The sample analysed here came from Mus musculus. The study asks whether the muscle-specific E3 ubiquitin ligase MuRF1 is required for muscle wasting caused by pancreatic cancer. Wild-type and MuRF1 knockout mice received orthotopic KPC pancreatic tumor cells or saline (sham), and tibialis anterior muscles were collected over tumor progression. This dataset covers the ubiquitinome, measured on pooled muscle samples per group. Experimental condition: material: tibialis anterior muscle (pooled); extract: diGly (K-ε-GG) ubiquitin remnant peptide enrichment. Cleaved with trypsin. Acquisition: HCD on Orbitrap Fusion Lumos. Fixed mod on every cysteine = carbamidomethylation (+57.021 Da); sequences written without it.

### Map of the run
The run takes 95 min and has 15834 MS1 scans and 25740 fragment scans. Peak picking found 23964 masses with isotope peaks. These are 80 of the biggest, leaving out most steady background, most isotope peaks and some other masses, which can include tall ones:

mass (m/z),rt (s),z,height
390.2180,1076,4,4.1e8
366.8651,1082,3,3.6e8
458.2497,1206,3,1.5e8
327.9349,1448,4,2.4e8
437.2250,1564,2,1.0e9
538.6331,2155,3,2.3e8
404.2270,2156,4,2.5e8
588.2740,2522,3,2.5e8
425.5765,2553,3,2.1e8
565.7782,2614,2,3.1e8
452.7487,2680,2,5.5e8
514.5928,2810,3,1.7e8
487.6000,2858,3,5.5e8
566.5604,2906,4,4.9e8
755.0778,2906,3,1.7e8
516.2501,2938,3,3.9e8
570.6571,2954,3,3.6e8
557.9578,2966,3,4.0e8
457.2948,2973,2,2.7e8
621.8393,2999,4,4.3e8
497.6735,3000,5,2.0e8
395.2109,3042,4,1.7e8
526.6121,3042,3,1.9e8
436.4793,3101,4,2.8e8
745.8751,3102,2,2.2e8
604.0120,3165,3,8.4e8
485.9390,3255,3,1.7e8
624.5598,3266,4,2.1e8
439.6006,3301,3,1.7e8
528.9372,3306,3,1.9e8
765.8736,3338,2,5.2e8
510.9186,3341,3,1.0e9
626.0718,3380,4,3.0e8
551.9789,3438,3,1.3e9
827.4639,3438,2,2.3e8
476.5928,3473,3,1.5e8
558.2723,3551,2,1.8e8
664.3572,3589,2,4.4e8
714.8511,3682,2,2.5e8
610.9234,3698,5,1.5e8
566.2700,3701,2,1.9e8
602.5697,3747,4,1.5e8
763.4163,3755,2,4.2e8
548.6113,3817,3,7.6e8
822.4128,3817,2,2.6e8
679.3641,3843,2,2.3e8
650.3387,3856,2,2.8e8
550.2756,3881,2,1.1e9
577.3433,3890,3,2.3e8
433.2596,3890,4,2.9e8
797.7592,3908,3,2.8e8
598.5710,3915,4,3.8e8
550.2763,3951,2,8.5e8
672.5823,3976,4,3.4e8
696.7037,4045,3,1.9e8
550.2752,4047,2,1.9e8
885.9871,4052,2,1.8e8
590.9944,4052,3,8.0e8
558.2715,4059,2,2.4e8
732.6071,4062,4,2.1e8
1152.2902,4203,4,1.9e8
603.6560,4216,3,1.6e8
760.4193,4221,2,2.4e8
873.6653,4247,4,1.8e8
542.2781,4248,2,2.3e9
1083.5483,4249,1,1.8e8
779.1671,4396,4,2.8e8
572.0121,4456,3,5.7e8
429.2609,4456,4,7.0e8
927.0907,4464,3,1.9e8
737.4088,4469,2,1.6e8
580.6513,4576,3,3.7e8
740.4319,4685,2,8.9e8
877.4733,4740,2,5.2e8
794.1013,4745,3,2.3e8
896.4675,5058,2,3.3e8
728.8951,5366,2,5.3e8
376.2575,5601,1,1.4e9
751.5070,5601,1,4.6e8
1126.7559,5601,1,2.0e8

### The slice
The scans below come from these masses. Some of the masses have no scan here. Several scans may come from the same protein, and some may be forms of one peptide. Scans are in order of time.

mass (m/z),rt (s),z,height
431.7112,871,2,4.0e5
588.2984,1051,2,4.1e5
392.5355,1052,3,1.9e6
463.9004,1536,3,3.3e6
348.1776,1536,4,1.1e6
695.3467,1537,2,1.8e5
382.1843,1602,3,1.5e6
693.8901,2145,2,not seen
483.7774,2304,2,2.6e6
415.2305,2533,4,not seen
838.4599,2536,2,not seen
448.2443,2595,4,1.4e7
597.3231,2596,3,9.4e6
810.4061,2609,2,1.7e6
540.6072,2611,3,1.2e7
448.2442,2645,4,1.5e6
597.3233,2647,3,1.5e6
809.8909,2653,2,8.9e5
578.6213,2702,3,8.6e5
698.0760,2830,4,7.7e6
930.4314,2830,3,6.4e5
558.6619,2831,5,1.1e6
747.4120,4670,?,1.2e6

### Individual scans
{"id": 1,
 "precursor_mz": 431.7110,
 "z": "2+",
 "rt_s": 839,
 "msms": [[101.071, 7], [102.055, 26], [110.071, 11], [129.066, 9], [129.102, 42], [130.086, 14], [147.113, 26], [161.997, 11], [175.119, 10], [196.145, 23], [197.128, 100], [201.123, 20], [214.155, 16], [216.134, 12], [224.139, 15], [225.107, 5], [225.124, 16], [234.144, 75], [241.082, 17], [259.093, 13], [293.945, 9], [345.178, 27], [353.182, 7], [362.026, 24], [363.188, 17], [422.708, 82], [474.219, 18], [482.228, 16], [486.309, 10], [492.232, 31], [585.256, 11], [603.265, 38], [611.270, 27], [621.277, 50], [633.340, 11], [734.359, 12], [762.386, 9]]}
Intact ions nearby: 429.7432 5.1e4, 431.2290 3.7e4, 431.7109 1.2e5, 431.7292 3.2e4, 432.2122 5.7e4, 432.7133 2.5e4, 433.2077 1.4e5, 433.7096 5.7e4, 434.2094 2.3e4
Top hit: QLEEESK (0.99)
Source protein: Myosin-4 (Myh4, Q5SX39) (or a close relative)
Fragment assignments: [(101.071, "a1"), (102.055, "imm. E"), (129.102, "y1-H2O"), (130.086, "y1-NH3"), (147.113, "y1"), (214.155, "a2"), (216.134, "y2-H2O"), (224.139, "b2-H2O"), (225.124, "b2-NH3"), (234.144, "y2"), (241.082, "internal EE-H2O"), (259.093, "internal EE"), (345.178, "y3-H2O"), (353.182, "b3-H2O"), (363.188, "y3"), (422.708, "parent-H2O++"), (474.219, "y4-H2O"), (482.228, "b4-H2O"), (492.232, "y4"), (603.265, "y5-H2O"), (611.270, "b5-H2O"), (621.277, "y5"), (734.359, "y6")]

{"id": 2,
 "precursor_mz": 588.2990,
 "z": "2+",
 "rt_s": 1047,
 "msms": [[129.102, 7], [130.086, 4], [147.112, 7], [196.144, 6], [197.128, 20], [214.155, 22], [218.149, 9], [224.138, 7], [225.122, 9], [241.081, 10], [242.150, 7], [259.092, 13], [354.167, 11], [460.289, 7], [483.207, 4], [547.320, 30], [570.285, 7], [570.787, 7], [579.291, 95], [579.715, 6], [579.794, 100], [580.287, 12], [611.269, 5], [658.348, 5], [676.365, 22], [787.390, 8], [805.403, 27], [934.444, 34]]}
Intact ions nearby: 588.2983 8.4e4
Relative to scan 1, this peptide measures about 313.18 Da heavier. The peaks in common include scan 1's y1. Shifted by that mass: that scan's y2 to 547.320 (y4 here), y3 to 676.365 (y5 here), y4 to 805.403 (y6 here), y5 to 934.444 (y7 here).
Top hit: QLEEESK[GG]AK (0.99)
Source protein: Myosin-4 (Myh4, Q5SX39) (or a close relative)
Fragment assignments: [(129.102, "y1-H2O"), (130.086, "y1-NH3"), (147.112, "y1"), (214.155, "a2"), (218.149, "y2"), (224.138, "b2-H2O"), (225.122, "b2-NH3"), (241.081, "internal EE-H2O"), (242.150, "b2"), (259.092, "internal EE"), (354.167, "b3-NH3"), (460.289, "y3"), (483.207, "b4-NH3"), (547.320, "y4"), (579.291, "parent-H2O++"), (579.794, "parent-H2O++ 13C"), (611.269, "b5-H2O"), (658.348, "y5-H2O"), (676.365, "y5"), (787.390, "y6-H2O"), (805.403, "y6"), (934.444, "y7")]

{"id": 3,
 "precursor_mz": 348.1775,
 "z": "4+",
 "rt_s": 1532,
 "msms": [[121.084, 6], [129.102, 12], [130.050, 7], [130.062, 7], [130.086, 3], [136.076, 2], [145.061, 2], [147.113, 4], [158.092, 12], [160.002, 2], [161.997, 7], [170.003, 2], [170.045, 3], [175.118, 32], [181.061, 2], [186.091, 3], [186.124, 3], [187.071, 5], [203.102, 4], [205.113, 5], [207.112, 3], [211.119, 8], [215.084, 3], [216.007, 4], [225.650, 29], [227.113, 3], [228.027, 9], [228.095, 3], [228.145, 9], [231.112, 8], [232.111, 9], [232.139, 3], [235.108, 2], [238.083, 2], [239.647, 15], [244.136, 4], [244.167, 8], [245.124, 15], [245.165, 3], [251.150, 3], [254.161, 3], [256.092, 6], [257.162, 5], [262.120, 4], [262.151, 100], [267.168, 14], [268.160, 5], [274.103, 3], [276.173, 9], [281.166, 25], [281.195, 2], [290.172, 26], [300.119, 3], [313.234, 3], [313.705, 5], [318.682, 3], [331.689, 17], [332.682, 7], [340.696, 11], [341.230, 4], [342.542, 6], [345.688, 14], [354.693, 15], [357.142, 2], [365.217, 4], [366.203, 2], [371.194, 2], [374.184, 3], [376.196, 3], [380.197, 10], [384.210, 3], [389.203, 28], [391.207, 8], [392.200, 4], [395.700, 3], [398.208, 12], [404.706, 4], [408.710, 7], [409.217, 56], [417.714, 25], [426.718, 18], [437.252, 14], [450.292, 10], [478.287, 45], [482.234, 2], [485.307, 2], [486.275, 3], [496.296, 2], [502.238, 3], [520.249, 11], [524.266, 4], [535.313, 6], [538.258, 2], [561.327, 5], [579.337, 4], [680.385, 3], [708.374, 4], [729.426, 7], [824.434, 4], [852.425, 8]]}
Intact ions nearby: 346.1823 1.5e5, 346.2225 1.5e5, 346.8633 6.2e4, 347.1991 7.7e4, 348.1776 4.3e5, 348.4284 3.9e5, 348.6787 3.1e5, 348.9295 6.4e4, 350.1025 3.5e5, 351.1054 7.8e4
Top hit: ARLHTESGEFSR (0.99)
Source protein: Myosin-4 (Myh4, Q5SX39)
Fragment assignments: [(145.061, "internal SG"), (158.092, "y1-NH3"), (175.118, "y1"), (187.071, "internal GE"), (205.113, "y3++"), (207.112, "internal FS-CO"), (211.119, "b2-NH3"), (228.145, "b2"), (235.108, "internal FS"), (239.647, "b4++"), (244.136, "y2-H2O"), (245.124, "y2-NH3"), (251.150, "internal LH"), (256.092, "internal ESG-H2O"), (262.151, "y2"), (274.103, "internal ESG"), (281.166, "b5-H2O++"), (290.172, "b5++"), (313.234, "a3"), (341.230, "b3"), (345.688, "b6-H2O++"), (354.693, "b6++"), (389.203, "b7-H2O++"), (391.207, "y3-H2O"), (398.208, "b7++"), (409.217, "y3"), (417.714, "b8-H2O++"), (426.718, "b8++"), (450.292, "a4"), (478.287, "b4"), (482.234, "b9-H2O++"), (520.249, "y4-H2O"), (538.258, "y4"), (561.327, "b5-H2O"), (579.337, "b5"), (680.385, "a6"), (708.374, "b6"), (824.434, "a8"), (852.425, "b8")]

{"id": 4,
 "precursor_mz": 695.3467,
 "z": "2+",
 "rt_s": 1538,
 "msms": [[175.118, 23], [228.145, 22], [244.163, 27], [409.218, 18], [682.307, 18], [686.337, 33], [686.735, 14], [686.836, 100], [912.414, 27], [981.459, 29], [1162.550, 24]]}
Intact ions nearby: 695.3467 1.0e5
The same neutral mass as scan 3, at another charge and at about the same time. Shared peaks include scan 3's b2, y1 and y3.
Top hit: ARLHTESGEFSR (0.90)
Source protein: Myosin-4 (Myh4, Q5SX39)
Fragment assignments: [(175.118, "y1"), (228.145, "b2"), (409.218, "y3"), (682.307, "y6"), (686.337, "parent-H2O++"), (686.836, "parent-NH3++"), (912.414, "y8"), (981.459, "b9"), (1162.550, "y10")]

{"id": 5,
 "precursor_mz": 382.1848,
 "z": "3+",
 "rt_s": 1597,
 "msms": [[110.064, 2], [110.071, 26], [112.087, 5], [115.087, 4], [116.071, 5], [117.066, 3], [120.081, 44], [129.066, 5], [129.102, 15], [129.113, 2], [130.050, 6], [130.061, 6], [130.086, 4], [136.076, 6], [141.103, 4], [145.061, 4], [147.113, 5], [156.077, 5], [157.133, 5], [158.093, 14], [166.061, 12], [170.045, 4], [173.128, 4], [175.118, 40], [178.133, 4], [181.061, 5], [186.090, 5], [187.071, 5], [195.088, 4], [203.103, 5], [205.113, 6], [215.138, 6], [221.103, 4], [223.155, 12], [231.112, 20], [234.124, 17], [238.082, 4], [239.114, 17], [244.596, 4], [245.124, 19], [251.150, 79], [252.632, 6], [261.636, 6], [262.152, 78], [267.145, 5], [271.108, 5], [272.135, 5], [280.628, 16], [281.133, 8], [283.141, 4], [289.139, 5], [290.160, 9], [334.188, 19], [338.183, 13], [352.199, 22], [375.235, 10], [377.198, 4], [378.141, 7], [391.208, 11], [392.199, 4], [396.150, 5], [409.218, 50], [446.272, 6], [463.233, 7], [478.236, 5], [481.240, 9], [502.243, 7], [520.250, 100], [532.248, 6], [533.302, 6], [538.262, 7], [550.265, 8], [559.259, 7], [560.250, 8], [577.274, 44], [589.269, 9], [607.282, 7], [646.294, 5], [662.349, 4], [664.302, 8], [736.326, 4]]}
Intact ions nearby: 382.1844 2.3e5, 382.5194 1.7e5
Relative to scan 4, the neutral mass is about 245.15 Da lighter. The peaks in common include that scan's y1 and y3. Shifted by that mass: scan 4's b9 to 736.326 (b7 here).
Top hit: LHTESGE[Dehydrated]FSR (0.85); alternatively none of these (0.15)
Source protein: Myosin-4 (Myh4, Q5SX39)
Fragment assignments: [(110.071, "imm. H"), (112.087, "imm. R-NH3"), (117.066, "internal SG-CO"), (120.081, "imm. F"), (129.113, "imm. R"), (145.061, "internal SG"), (158.093, "y1-NH3"), (175.118, "y1"), (205.113, "y3++"), (221.103, "internal HT-H2O"), (223.155, "a2"), (239.114, "internal HT"), (245.124, "y2-NH3"), (251.150, "b2"), (262.152, "y2"), (280.628, "y5-NH3++"), (289.139, "y5++"), (334.188, "b3-H2O"), (352.199, "b3"), (391.208, "y3-H2O"), (409.218, "y3"), (463.233, "b4-H2O"), (481.240, "b4"), (502.243, "y4-H2O"), (520.250, "y4"), (550.265, "b5-H2O"), (559.259, "y5-H2O"), (560.250, "y5-NH3"), (577.274, "y5"), (607.282, "b6-H2O"), (646.294, "y6-H2O"), (664.302, "y6"), (736.326, "b7")]

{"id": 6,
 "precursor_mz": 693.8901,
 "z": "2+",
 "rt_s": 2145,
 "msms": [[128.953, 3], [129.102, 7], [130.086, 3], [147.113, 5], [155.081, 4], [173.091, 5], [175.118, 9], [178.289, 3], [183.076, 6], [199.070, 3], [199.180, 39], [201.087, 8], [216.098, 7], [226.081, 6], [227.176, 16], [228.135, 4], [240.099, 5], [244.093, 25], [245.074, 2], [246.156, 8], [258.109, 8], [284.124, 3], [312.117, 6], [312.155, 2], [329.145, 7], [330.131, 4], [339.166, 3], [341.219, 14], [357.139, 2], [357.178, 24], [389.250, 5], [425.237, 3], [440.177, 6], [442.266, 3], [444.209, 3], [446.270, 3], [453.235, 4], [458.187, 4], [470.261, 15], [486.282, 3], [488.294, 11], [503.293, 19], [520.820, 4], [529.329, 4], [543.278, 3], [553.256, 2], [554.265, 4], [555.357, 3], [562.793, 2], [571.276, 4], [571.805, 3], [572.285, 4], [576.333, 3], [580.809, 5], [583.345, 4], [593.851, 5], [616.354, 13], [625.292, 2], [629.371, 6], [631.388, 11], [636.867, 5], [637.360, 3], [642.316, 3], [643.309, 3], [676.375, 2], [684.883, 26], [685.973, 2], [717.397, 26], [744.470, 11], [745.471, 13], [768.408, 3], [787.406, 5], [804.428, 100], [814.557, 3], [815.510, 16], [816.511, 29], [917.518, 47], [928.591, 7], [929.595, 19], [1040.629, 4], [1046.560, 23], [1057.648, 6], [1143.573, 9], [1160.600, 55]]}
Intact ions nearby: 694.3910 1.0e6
Top hit: LINELSTQK[GG]AR (0.99)
Source protein: Myosin-4 (Myh4, Q5SX39)
Fragment assignments: [(175.118, "y1"), (199.180, "a2"), (216.098, "internal NE-CO"), (226.081, "internal NE-H2O"), (227.176, "b2"), (228.135, "internal IN"), (244.093, "internal NE"), (246.156, "y2"), (339.166, "internal INE-H2O"), (341.219, "b3"), (357.178, "internal INE"), (442.266, "a4"), (444.209, "internal NELS"), (453.235, "b4-NH3"), (470.261, "b4"), (488.294, "y3"), (571.805, "y9-H2O++"), (572.285, "y9-NH3++"), (580.809, "y9++"), (583.345, "b5"), (616.354, "y4"), (684.883, "parent-H2O++"), (717.397, "y5"), (787.406, "y6-NH3"), (804.428, "y6"), (917.518, "y7"), (1046.560, "y8"), (1143.573, "y9-NH3"), (1160.600, "y9")]

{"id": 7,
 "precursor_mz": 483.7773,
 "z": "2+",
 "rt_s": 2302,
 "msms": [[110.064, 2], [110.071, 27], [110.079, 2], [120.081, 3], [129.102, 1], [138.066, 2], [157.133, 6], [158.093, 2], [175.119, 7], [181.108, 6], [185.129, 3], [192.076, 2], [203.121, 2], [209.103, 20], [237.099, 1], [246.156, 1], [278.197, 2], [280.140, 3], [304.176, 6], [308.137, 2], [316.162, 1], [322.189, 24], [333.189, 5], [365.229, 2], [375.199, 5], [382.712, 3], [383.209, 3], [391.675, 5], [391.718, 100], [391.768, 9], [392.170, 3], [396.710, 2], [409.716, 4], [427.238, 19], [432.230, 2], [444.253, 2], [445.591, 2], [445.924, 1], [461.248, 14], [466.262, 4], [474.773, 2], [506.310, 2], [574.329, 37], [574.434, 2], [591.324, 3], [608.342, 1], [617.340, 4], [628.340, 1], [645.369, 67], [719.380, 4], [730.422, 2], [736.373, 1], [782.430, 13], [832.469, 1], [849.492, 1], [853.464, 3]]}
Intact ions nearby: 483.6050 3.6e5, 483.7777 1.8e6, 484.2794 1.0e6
Top hit: LAHALQSAR (0.99)
Source protein: Myosin-4 (Myh4, Q5SX39) (or a close relative)
Fragment assignments: [(110.071, "imm. H"), (157.133, "a2"), (158.093, "y1-NH3"), (175.119, "y1"), (181.108, "internal AH-CO"), (185.129, "b2"), (209.103, "internal AH"), (246.156, "y2"), (280.140, "internal AHA"), (304.176, "b3-H2O"), (316.162, "y3-NH3"), (322.189, "b3"), (333.189, "y3"), (382.712, "y7-H2O++"), (383.209, "y7-NH3++"), (391.718, "y7++"), (427.238, "y8++"), (461.248, "y4"), (474.773, "parent-H2O++"), (506.310, "b5"), (574.329, "y5"), (617.340, "b6-NH3"), (628.340, "y6-NH3"), (645.369, "y6"), (782.430, "y7"), (853.464, "y8")]

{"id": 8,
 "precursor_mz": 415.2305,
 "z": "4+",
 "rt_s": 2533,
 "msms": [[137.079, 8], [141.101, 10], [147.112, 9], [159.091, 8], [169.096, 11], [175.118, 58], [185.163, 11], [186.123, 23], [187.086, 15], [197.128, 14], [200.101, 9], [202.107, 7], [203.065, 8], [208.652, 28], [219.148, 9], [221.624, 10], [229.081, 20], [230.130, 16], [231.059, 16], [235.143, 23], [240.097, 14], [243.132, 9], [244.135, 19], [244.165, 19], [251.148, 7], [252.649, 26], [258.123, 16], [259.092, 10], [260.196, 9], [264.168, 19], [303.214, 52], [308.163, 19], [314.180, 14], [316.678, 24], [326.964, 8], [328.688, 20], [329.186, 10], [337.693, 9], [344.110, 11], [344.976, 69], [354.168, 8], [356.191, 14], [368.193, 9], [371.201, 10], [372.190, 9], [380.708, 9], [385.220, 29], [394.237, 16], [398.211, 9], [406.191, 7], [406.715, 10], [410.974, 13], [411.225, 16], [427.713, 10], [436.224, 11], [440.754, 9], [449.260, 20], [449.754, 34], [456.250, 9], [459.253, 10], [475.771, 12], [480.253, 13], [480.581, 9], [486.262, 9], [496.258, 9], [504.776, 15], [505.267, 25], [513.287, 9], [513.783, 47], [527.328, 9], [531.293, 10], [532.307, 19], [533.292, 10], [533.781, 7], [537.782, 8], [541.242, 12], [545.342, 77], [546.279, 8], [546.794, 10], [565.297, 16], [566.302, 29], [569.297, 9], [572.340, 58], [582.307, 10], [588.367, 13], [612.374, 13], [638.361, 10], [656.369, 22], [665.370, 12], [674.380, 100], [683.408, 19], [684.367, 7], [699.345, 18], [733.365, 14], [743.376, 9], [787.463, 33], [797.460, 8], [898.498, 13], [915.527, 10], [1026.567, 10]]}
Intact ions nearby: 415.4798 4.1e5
Top hit: GKQAFT[Dehydrated]QQIEELKR (0.85); alternatively none of these (0.15)
Source protein: Myosin-4 (Myh4, Q5SX39) (or a close relative)
Fragment assignments: [(169.096, "b2-NH3"), (175.118, "y1"), (186.123, "b2"), (200.101, "internal QA"), (208.652, "y3++"), (243.132, "internal IE"), (259.092, "internal EE"), (264.168, "y4-H2O++"), (303.214, "y2"), (308.163, "b6++"), (314.180, "b3"), (328.688, "y5-H2O++"), (329.186, "y5-NH3++"), (337.693, "y5++"), (368.193, "b4-NH3"), (372.190, "b7++"), (385.220, "b4"), (394.237, "y6++"), (410.974, "parent-NH3++++"), (411.225, "parent-NH3++++ 13C"), (427.713, "b8-NH3++"), (436.224, "b8++"), (449.260, "y7-H2O++"), (449.754, "y7-NH3++"), (513.287, "y8-H2O++"), (513.783, "y8-NH3++"), (527.328, "y4-H2O"), (545.342, "y4"), (656.369, "y5-H2O"), (674.380, "y5"), (743.376, "b7"), (787.463, "y6"), (898.498, "y7-NH3"), (915.527, "y7"), (1026.567, "y8-NH3")]

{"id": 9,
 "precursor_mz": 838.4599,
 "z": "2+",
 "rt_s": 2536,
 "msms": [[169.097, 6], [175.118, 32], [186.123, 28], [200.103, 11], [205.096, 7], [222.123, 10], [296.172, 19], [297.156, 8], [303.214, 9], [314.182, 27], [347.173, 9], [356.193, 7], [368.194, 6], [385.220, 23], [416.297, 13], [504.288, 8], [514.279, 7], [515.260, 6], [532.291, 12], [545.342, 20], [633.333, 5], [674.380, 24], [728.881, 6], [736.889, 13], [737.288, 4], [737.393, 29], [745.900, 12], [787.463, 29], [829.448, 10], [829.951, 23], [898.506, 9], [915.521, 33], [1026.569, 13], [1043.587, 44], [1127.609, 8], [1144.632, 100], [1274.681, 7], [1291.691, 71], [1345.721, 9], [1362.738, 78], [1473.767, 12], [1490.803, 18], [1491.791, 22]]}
Against scan 8, this peptide measures about 18.01 Da heavier. Shared peaks include that scan's b3, b4, y1, y2, y4, y5, y6 and y7.
Top hit: GKQAFTQQIEELKR (0.99)
Source protein: Myosin-4 (Myh4, Q5SX39) (or a close relative)
Fragment assignments: [(169.097, "b2-NH3"), (175.118, "y1"), (186.123, "b2"), (200.103, "internal QA"), (296.172, "b3-H2O"), (297.156, "b3-NH3"), (303.214, "y2"), (314.182, "b3"), (347.173, "internal QAF"), (368.194, "b4-NH3"), (385.220, "b4"), (416.297, "y3"), (504.288, "a5"), (514.279, "b5-H2O"), (515.260, "b5-NH3"), (532.291, "b5"), (545.342, "y4"), (633.333, "b6"), (674.380, "y5"), (736.889, "y12-H2O++"), (737.393, "y12-NH3++"), (745.900, "y12++"), (787.463, "y6"), (829.448, "parent-H2O++"), (829.951, "parent-NH3++"), (898.506, "y7-NH3"), (915.521, "y7"), (1026.569, "y8-NH3"), (1043.587, "y8"), (1127.609, "y9-NH3"), (1144.632, "y9"), (1274.681, "y10-NH3"), (1291.691, "y10"), (1345.721, "y11-NH3"), (1362.738, "y11"), (1473.767, "y12-NH3"), (1490.803, "y12")]

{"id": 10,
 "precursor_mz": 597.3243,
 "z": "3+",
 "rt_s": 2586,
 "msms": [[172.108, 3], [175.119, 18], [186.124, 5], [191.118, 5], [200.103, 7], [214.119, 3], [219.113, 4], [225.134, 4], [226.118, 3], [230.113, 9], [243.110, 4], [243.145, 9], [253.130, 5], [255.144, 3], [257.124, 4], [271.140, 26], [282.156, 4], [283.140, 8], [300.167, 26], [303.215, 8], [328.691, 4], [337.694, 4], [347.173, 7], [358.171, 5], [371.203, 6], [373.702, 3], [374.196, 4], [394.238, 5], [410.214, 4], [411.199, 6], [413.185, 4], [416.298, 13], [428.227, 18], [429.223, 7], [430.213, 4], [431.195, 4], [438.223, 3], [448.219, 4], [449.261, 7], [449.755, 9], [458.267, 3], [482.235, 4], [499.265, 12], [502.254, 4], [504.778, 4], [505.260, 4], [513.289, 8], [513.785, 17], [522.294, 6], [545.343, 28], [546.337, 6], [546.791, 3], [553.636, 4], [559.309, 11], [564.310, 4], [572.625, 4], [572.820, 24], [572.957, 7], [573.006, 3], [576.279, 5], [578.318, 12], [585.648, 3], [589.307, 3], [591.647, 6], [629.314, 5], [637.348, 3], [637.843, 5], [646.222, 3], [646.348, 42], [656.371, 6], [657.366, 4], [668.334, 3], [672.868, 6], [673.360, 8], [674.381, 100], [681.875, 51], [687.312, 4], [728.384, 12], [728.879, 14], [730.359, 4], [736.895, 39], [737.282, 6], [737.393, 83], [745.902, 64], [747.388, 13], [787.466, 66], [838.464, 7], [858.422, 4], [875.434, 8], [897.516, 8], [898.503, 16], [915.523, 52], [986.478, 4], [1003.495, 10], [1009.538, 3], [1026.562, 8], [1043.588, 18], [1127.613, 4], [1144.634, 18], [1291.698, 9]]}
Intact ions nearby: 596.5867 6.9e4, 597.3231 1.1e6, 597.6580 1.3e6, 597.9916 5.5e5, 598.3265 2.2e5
Relative to scan 9, the neutral mass is about 114.05 Da heavier. Shared peaks include that scan's y4, y5, y6, y7, y8, y9, y10 and y12++. Shifted by that mass: that scan's b2 to 300.167, b3 to 428.227, b4 to 499.265, b6 to 747.388.
Top hit: GK[GG]QAFTQQIEELKR (0.99)
Source protein: Myosin-4 (Myh4, Q5SX39) (or a close relative)
Fragment assignments: [(172.108, "internal QA-CO"), (175.119, "y1"), (191.118, "internal AF-CO"), (200.103, "internal QA"), (219.113, "internal AF"), (230.113, "internal TQ"), (257.124, "internal QQ"), (282.156, "b2-H2O"), (283.140, "b2-NH3"), (300.167, "b2"), (303.215, "y2"), (328.691, "y5-H2O++"), (337.694, "y5++"), (347.173, "internal QAF"), (358.171, "internal TQQ"), (371.203, "internal K[GG]Q"), (374.196, "b6++"), (394.238, "y6++"), (410.214, "b3-H2O"), (411.199, "b3-NH3"), (416.298, "y3"), (428.227, "b3"), (429.223, "b7-H2O++"), (438.223, "b7++"), (448.219, "internal QAFT"), (449.261, "y7-H2O++"), (449.755, "y7-NH3++"), (458.267, "y7++"), (482.235, "b4-NH3"), (499.265, "b4"), (502.254, "b8++"), (513.289, "y8-H2O++"), (513.785, "y8-NH3++"), (522.294, "y8++"), (545.343, "y4"), (564.310, "y9-NH3++"), (572.820, "y9++"), (578.318, "y13+++"), (589.307, "internal K[GG]QAF"), (591.647, "parent-NH3+++"), (629.314, "b5-NH3"), (637.348, "y10-H2O++"), (637.843, "y10-NH3++"), (646.348, "y10++"), (656.371, "y5-H2O"), (657.366, "y5-NH3"), (672.868, "y11-H2O++"), (673.360, "y11-NH3++"), (674.381, "y5"), (681.875, "y11++"), (730.359, "b6-NH3"), (736.895, "y12-H2O++"), (737.393, "y12-NH3++"), (745.902, "y12++"), (747.388, "b6"), (787.466, "y6"), (858.422, "b7-NH3"), (875.434, "b7"), (897.516, "y7-H2O"), (898.503, "y7-NH3"), (915.523, "y7"), (986.478, "b8-NH3"), (1003.495, "b8"), (1026.562, "y8-NH3"), (1043.588, "y8"), (1127.613, "y9-NH3"), (1144.634, "y9"), (1291.698, "y10")]

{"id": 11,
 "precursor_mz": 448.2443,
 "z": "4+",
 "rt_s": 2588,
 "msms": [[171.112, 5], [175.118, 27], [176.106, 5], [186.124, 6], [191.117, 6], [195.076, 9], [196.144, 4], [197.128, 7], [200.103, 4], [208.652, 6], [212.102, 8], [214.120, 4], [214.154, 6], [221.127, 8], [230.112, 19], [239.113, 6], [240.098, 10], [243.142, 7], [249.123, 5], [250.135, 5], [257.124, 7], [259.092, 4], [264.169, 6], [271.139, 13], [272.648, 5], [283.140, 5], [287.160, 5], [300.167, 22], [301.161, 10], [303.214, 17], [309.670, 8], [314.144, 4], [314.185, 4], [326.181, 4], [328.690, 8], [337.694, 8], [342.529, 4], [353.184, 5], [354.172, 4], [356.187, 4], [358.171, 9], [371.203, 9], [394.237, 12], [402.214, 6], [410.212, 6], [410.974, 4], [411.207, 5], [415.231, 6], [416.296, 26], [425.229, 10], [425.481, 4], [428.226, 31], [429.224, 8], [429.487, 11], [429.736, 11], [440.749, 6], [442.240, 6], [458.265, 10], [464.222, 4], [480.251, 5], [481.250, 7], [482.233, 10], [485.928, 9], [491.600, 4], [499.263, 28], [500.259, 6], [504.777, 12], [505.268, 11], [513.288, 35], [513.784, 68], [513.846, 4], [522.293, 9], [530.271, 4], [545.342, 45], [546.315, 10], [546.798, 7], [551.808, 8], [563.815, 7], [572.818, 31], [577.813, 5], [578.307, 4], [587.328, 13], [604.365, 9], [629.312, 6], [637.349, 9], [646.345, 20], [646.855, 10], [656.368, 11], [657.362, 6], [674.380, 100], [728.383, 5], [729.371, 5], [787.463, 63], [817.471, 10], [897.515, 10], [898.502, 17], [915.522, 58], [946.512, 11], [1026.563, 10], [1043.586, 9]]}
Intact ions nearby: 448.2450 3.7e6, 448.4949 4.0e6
Same neutral mass as scan 10, at another charge and at about the same time. The peaks in common include scan 10's y6++, y7, y7++, y8, y8++, y9++, y10++ and y13+++.
Top hit: GK[GG]QAFTQQIEELKR (0.99)
Source protein: Myosin-4 (Myh4, Q5SX39) (or a close relative)
Fragment assignments: [(175.118, "y1"), (200.103, "internal QA"), (208.652, "y3++"), (212.102, "internal TQ-H2O"), (221.127, "internal FT-CO"), (230.112, "internal TQ"), (249.123, "internal FT"), (250.135, "b4++"), (257.124, "internal QQ"), (259.092, "internal EE"), (264.169, "y4-H2O++"), (283.140, "b2-NH3"), (300.167, "b2"), (303.214, "y2"), (328.690, "y5-H2O++"), (337.694, "y5++"), (358.171, "internal TQQ"), (371.203, "internal K[GG]Q"), (394.237, "y6++"), (410.212, "b3-H2O"), (416.296, "y3"), (428.226, "b3"), (429.224, "b7-H2O++"), (442.240, "internal K[GG]QA"), (458.265, "y7++"), (481.250, "b4-H2O"), (482.233, "b4-NH3"), (499.263, "b4"), (513.288, "y8-H2O++"), (513.784, "y8-NH3++"), (522.293, "y8++"), (545.342, "y4"), (563.815, "y9-H2O++"), (572.818, "y9++"), (578.307, "y13+++"), (629.312, "b5-NH3"), (637.349, "y10-H2O++"), (646.345, "y10++"), (656.368, "y5-H2O"), (657.362, "y5-NH3"), (674.380, "y5"), (729.371, "b6-H2O"), (787.463, "y6"), (897.515, "y7-H2O"), (898.502, "y7-NH3"), (915.522, "y7"), (1026.563, "y8-NH3"), (1043.586, "y8")]

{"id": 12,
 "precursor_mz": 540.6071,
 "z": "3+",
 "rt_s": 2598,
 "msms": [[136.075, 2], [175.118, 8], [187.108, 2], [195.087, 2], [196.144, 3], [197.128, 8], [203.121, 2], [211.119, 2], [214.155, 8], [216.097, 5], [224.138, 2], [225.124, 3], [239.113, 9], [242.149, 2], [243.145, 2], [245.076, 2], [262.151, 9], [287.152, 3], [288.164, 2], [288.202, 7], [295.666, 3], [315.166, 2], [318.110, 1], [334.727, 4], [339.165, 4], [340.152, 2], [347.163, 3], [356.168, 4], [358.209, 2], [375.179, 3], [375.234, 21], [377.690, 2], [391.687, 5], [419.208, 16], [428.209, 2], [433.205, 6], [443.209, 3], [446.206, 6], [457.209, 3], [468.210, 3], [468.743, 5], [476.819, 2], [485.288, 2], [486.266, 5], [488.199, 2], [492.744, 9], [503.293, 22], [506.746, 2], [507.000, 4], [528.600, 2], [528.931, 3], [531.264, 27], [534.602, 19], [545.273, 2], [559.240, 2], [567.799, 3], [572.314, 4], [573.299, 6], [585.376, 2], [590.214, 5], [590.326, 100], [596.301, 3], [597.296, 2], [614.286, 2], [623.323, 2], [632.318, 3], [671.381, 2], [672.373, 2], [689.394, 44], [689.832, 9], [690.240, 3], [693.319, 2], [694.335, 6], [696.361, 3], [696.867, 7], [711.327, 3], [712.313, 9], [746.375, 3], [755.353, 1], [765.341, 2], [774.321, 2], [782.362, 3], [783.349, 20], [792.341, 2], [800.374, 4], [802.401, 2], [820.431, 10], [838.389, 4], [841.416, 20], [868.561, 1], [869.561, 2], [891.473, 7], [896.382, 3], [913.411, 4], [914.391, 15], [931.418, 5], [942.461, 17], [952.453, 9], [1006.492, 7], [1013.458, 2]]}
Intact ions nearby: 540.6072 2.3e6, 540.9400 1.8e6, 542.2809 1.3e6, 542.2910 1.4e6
Top hit: QLDEKDAMVSQLSR (0.99)
Source protein: Myosin-4 (Myh4, Q5SX39)
Fragment assignments: [(175.118, "y1"), (187.108, "internal VS"), (214.155, "a2"), (216.097, "internal SQ"), (224.138, "b2-H2O"), (225.124, "b2-NH3"), (242.149, "b2"), (243.145, "y4-H2O++"), (245.076, "internal DE"), (262.151, "y2"), (287.152, "y5-NH3++"), (295.666, "y5++"), (315.166, "internal KDA"), (318.110, "internal DAM"), (339.165, "b3-H2O"), (340.152, "b3-NH3"), (356.168, "b6-H2O++"), (358.209, "y3-NH3"), (375.234, "y3"), (391.687, "b7-H2O++"), (446.206, "internal KDAM"), (457.209, "b8-H2O++"), (468.210, "b4-H2O"), (485.288, "y4-H2O"), (486.266, "y4-NH3"), (488.199, "internal DEKD"), (503.293, "y4"), (506.746, "b9-H2O++"), (534.602, "parent-H2O+++"), (567.799, "y10++"), (572.314, "y5-H2O"), (573.299, "y5-NH3"), (590.326, "y5"), (596.301, "b5-H2O"), (614.286, "b11-H2O++"), (623.323, "y11-H2O++"), (632.318, "y11++"), (671.381, "y6-H2O"), (672.373, "y6-NH3"), (689.394, "y6"), (689.832, "y12++"), (711.327, "b6-H2O"), (712.313, "b6-NH3"), (746.375, "y13++"), (782.362, "b7-H2O"), (783.349, "b7-NH3"), (800.374, "b7"), (820.431, "y7"), (891.473, "y8"), (913.411, "b8-H2O"), (914.391, "b8-NH3"), (931.418, "b8"), (1006.492, "y9"), (1013.458, "b9-NH3")]

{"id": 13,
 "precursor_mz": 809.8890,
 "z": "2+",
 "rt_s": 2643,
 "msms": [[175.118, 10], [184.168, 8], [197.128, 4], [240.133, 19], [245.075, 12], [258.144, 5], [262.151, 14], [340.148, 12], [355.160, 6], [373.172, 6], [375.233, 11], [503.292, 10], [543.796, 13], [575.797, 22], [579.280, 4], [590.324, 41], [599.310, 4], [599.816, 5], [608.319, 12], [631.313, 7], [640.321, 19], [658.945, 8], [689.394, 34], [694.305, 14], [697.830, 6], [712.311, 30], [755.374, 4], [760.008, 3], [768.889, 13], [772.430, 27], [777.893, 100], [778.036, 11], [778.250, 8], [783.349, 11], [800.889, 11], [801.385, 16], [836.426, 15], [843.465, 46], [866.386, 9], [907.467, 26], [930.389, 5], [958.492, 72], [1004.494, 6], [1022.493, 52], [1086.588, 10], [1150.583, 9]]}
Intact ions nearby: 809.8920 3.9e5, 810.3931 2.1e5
Against scan 12, this peptide measures about 1.04 Da lighter. The peaks in common include scan 12's y1, y2, y3, y4, y5 and y6. Shifted by that mass: scan 12's b8 to 930.389.
Top hit: [Gln->pyro-Glu]-QLDEKDAM[Oxidation]VSQLSR (0.99)
Source protein: Myosin-4 (Myh4, Q5SX39)
Fragment assignments: [(175.118, "y1"), (197.128, "a2"), (240.133, "internal EK-H2O"), (245.075, "internal DE"), (258.144, "internal EK"), (262.151, "y2"), (340.148, "b3"), (355.160, "internal DEK-H2O"), (373.172, "internal DEK"), (375.233, "y3"), (503.292, "y4"), (543.796, "y10-CH4SO++"), (575.797, "y10++"), (579.280, "b5-H2O"), (590.324, "y5"), (608.319, "y11-CH4SO++"), (631.313, "y11-H2O++"), (640.321, "y11++"), (689.394, "y6"), (694.305, "b6-H2O"), (697.830, "y12++"), (712.311, "b6"), (772.430, "y7-CH4SO"), (777.893, "parent-CH4SO++"), (783.349, "b7"), (800.889, "parent-H2O++"), (801.385, "parent-NH3++"), (836.426, "y7"), (843.465, "y8-CH4SO"), (866.386, "b8-CH4SO"), (907.467, "y8"), (930.389, "b8"), (958.492, "y9-CH4SO"), (1004.494, "y9-H2O"), (1022.493, "y9"), (1086.588, "y10-CH4SO"), (1150.583, "y10")]

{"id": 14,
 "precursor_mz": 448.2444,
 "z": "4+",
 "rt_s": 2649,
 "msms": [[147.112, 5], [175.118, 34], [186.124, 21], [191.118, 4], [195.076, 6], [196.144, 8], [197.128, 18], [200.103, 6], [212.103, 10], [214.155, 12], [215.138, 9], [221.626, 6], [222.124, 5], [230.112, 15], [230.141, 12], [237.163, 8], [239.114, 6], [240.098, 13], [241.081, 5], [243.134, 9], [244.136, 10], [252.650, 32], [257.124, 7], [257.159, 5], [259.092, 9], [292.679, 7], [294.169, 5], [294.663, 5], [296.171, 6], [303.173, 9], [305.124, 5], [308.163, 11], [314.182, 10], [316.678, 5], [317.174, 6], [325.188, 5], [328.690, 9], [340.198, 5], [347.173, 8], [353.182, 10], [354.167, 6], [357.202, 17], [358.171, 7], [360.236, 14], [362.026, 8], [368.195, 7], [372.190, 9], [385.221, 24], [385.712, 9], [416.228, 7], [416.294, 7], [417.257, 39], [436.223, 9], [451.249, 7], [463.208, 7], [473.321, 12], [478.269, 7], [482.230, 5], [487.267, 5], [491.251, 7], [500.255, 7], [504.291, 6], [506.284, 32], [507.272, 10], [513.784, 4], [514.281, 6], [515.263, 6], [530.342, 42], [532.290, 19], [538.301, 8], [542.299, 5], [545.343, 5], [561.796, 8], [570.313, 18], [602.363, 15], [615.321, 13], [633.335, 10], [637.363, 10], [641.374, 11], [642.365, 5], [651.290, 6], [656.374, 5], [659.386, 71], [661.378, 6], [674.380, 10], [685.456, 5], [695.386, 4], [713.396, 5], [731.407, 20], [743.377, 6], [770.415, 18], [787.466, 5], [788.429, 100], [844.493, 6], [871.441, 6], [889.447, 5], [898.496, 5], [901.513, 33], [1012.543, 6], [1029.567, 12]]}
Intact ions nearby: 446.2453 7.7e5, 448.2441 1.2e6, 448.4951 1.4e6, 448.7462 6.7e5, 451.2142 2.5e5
Relative to scan 9, the neutral mass is about 114.04 Da heavier. Recurring here: that scan's b2, b3, b4, b5, b6 and y1. Shifted by that mass: scan 9's y2 to 417.257, y3 to 530.342, y4 to 659.386, y5 to 788.429, y6 to 901.513.
Top hit: GKQAFTQQIEELK[GG]R (0.99)
Source protein: Myosin-4 (Myh4, Q5SX39) (or a close relative)
Fragment assignments: [(175.118, "y1"), (186.124, "b2"), (200.103, "internal QA"), (212.103, "internal TQ-H2O"), (215.138, "internal IE-CO"), (230.112, "internal TQ"), (241.081, "internal EE-H2O"), (243.134, "internal IE"), (257.124, "internal QQ"), (257.159, "y3-NH3++"), (259.092, "internal EE"), (296.171, "b3-H2O"), (308.163, "b6-H2O++"), (314.182, "b3"), (317.174, "b6++"), (347.173, "internal QAF"), (358.171, "internal TQQ"), (368.195, "b4-NH3"), (372.190, "b7-H2O++"), (385.221, "b4"), (385.712, "y5-H2O++"), (417.257, "y2"), (436.223, "b8-H2O++"), (504.291, "a5"), (506.284, "y7-H2O++"), (514.281, "b5-H2O"), (515.263, "b5-NH3"), (530.342, "y3"), (532.290, "b5"), (570.313, "y8-H2O++"), (615.321, "b6-H2O"), (633.335, "b6"), (641.374, "y4-H2O"), (642.365, "y4-NH3"), (659.386, "y4"), (743.377, "b7-H2O"), (770.415, "y5-H2O"), (788.429, "y5"), (871.441, "b8-H2O"), (889.447, "b8"), (901.513, "y6"), (1012.543, "y7-NH3"), (1029.567, "y7")]

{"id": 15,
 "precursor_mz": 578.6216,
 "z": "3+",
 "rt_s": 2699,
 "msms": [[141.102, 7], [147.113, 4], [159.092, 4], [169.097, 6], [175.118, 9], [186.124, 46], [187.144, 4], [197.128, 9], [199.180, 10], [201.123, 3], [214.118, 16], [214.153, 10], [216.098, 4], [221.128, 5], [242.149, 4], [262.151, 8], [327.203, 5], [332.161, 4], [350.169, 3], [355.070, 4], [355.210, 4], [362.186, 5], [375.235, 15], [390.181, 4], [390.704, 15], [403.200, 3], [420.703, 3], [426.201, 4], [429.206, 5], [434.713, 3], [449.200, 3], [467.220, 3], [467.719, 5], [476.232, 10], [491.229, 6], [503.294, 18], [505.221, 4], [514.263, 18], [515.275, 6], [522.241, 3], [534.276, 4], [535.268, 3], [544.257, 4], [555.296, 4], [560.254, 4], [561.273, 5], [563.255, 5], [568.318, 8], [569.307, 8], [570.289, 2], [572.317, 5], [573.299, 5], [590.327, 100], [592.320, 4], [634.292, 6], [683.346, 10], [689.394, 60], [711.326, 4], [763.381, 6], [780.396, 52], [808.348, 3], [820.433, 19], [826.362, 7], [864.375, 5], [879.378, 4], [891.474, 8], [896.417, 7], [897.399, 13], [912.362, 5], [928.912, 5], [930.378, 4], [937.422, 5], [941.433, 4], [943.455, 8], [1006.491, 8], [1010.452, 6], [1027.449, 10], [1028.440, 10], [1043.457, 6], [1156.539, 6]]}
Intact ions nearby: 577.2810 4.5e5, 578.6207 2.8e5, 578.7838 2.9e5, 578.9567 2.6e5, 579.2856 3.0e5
Against scan 12, this peptide measures about 114.04 Da heavier. Shared peaks include that scan's y2, y3, y4, y5, y6, y7, y8 and y9.
Top hit: QLDEK[GG]DAMVSQLSR (0.99)
Source protein: Myosin-4 (Myh4, Q5SX39)
Fragment assignments: [(175.118, "y1"), (201.123, "internal LS"), (214.153, "a2"), (216.098, "internal SQ"), (242.149, "b2"), (262.151, "y2"), (375.235, "y3"), (429.206, "internal K[GG]DA"), (449.200, "b7-NH3++"), (503.294, "y4"), (572.317, "y5-H2O"), (573.299, "y5-NH3"), (590.327, "y5"), (689.394, "y6"), (711.326, "b5-NH3"), (820.433, "y7"), (826.362, "b6-NH3"), (891.474, "y8"), (896.417, "b7-H2O"), (897.399, "b7-NH3"), (1006.491, "y9"), (1027.449, "b8-H2O"), (1028.440, "b8-NH3")]

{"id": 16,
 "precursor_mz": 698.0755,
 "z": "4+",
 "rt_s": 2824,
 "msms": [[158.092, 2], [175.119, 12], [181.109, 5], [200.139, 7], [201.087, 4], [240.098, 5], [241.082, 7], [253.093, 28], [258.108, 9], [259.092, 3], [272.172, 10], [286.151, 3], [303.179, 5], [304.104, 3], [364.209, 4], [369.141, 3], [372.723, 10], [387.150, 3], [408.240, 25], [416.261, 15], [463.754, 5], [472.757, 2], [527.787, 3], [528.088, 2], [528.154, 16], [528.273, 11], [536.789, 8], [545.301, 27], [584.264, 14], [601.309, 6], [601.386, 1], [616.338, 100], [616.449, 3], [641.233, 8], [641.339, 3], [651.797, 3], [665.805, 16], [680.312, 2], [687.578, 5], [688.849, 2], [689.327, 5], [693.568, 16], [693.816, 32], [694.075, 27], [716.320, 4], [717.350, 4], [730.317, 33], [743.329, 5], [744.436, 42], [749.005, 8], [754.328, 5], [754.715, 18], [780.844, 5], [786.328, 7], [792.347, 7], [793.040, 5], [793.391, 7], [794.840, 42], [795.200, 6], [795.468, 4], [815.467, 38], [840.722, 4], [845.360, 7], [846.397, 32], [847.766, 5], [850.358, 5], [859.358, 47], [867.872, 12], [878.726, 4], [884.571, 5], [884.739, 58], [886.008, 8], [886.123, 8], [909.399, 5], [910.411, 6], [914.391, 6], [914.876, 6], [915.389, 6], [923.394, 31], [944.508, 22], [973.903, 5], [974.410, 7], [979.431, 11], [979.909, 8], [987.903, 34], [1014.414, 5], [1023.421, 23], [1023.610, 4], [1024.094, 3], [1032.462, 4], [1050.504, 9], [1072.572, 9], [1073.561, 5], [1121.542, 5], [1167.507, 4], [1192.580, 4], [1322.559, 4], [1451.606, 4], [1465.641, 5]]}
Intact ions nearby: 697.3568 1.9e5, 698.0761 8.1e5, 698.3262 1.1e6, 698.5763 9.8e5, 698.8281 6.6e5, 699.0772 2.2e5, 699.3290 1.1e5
Top hit: HDCDLLREQYEEEQEAKAELQR (0.99)
Source protein: Myosin-4 (Myh4, Q5SX39) (or a close relative)
Fragment assignments: [(158.092, "y1-NH3"), (175.119, "y1"), (200.139, "internal AK"), (201.087, "internal EA"), (240.098, "internal EQ-H2O"), (241.082, "internal EE-H2O"), (253.093, "b2"), (258.108, "internal EQ"), (259.092, "internal EE"), (286.151, "y2-NH3"), (303.179, "y2"), (364.209, "y6-NH3++"), (369.141, "internal EEQ-H2O"), (372.723, "y6++"), (387.150, "internal EEQ"), (408.240, "y7++"), (416.261, "y3"), (463.754, "y8-H2O++"), (472.757, "y8++"), (527.787, "y9-H2O++"), (528.154, "b4"), (528.273, "y4-NH3"), (536.789, "y9++"), (545.301, "y4"), (584.264, "b9++"), (601.309, "y10++"), (616.338, "y5"), (641.233, "b5"), (665.805, "b10++"), (693.568, "parent-H2O++++"), (693.816, "parent-NH3++++"), (730.317, "b11++"), (744.436, "y6"), (749.005, "b18+++"), (754.328, "b6"), (754.715, "y18+++"), (786.328, "b12-NH3++"), (794.840, "b12++"), (815.467, "y7"), (846.397, "y20+++"), (850.358, "b13-H2O++"), (859.358, "b13++"), (884.739, "y21+++"), (910.411, "b7"), (914.391, "b14-H2O++"), (914.876, "b14-NH3++"), (923.394, "b14++"), (944.508, "y8"), (987.903, "b15++"), (1014.414, "b16-H2O++"), (1023.421, "b16++"), (1072.572, "y9"), (1167.507, "b9")]

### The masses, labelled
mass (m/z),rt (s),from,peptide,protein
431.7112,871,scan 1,QLEEESK,Myh4 (or a close relative)
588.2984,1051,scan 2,QLEEESK[GG]AK,Myh4 (or a close relative)
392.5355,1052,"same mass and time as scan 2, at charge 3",QLEEESK[GG]AK,Myh4 (or a close relative)
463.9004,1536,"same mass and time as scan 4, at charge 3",ARLHTESGEFSR,Myh4
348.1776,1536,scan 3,ARLHTESGEFSR,Myh4
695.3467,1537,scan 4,ARLHTESGEFSR,Myh4
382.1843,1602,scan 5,LHTESGE[Dehydrated]FSR,Myh4
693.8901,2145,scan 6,LINELSTQK[GG]AR,Myh4
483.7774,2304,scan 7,LAHALQSAR,Myh4 (or a close relative)
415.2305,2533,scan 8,GKQAFT[Dehydrated]QQIEELKR,Myh4 (or a close relative)
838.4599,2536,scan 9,GKQAFTQQIEELKR,Myh4 (or a close relative)
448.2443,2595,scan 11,GK[GG]QAFTQQIEELKR,Myh4 (or a close relative)
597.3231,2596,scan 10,GK[GG]QAFTQQIEELKR,Myh4 (or a close relative)
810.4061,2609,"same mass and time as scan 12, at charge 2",QLDEKDAMVSQLSR,Myh4
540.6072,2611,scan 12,QLDEKDAMVSQLSR,Myh4
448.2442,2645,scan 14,GKQAFTQQIEELK[GG]R,Myh4 (or a close relative)
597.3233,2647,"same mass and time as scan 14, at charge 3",GKQAFTQQIEELK[GG]R,Myh4 (or a close relative)
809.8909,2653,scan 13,[Gln->pyro-Glu]-QLDEKDAM[Oxidation]VSQLSR,Myh4
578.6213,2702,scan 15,QLDEK[GG]DAMVSQLSR,Myh4
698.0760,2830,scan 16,HDCDLLREQYEEEQEAKAELQR,Myh4 (or a close relative)
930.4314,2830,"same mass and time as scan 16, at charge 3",HDCDLLREQYEEEQEAKAELQR,Myh4 (or a close relative)
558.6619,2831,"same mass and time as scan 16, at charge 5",HDCDLLREQYEEEQEAKAELQR,Myh4 (or a close relative)
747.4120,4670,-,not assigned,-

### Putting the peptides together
- Scans 1, 2, 3, 4, 5, 6, 7, 8, 9, 10, 11, 12, 13, 14, 15 and 16: 9 peptides of Myosin-4 (Myh4, Q5SX39). These scans cover residues 1273-1330 and 1333-1363 of its 1939 residues. 5 of the peptides could also come from a close relative.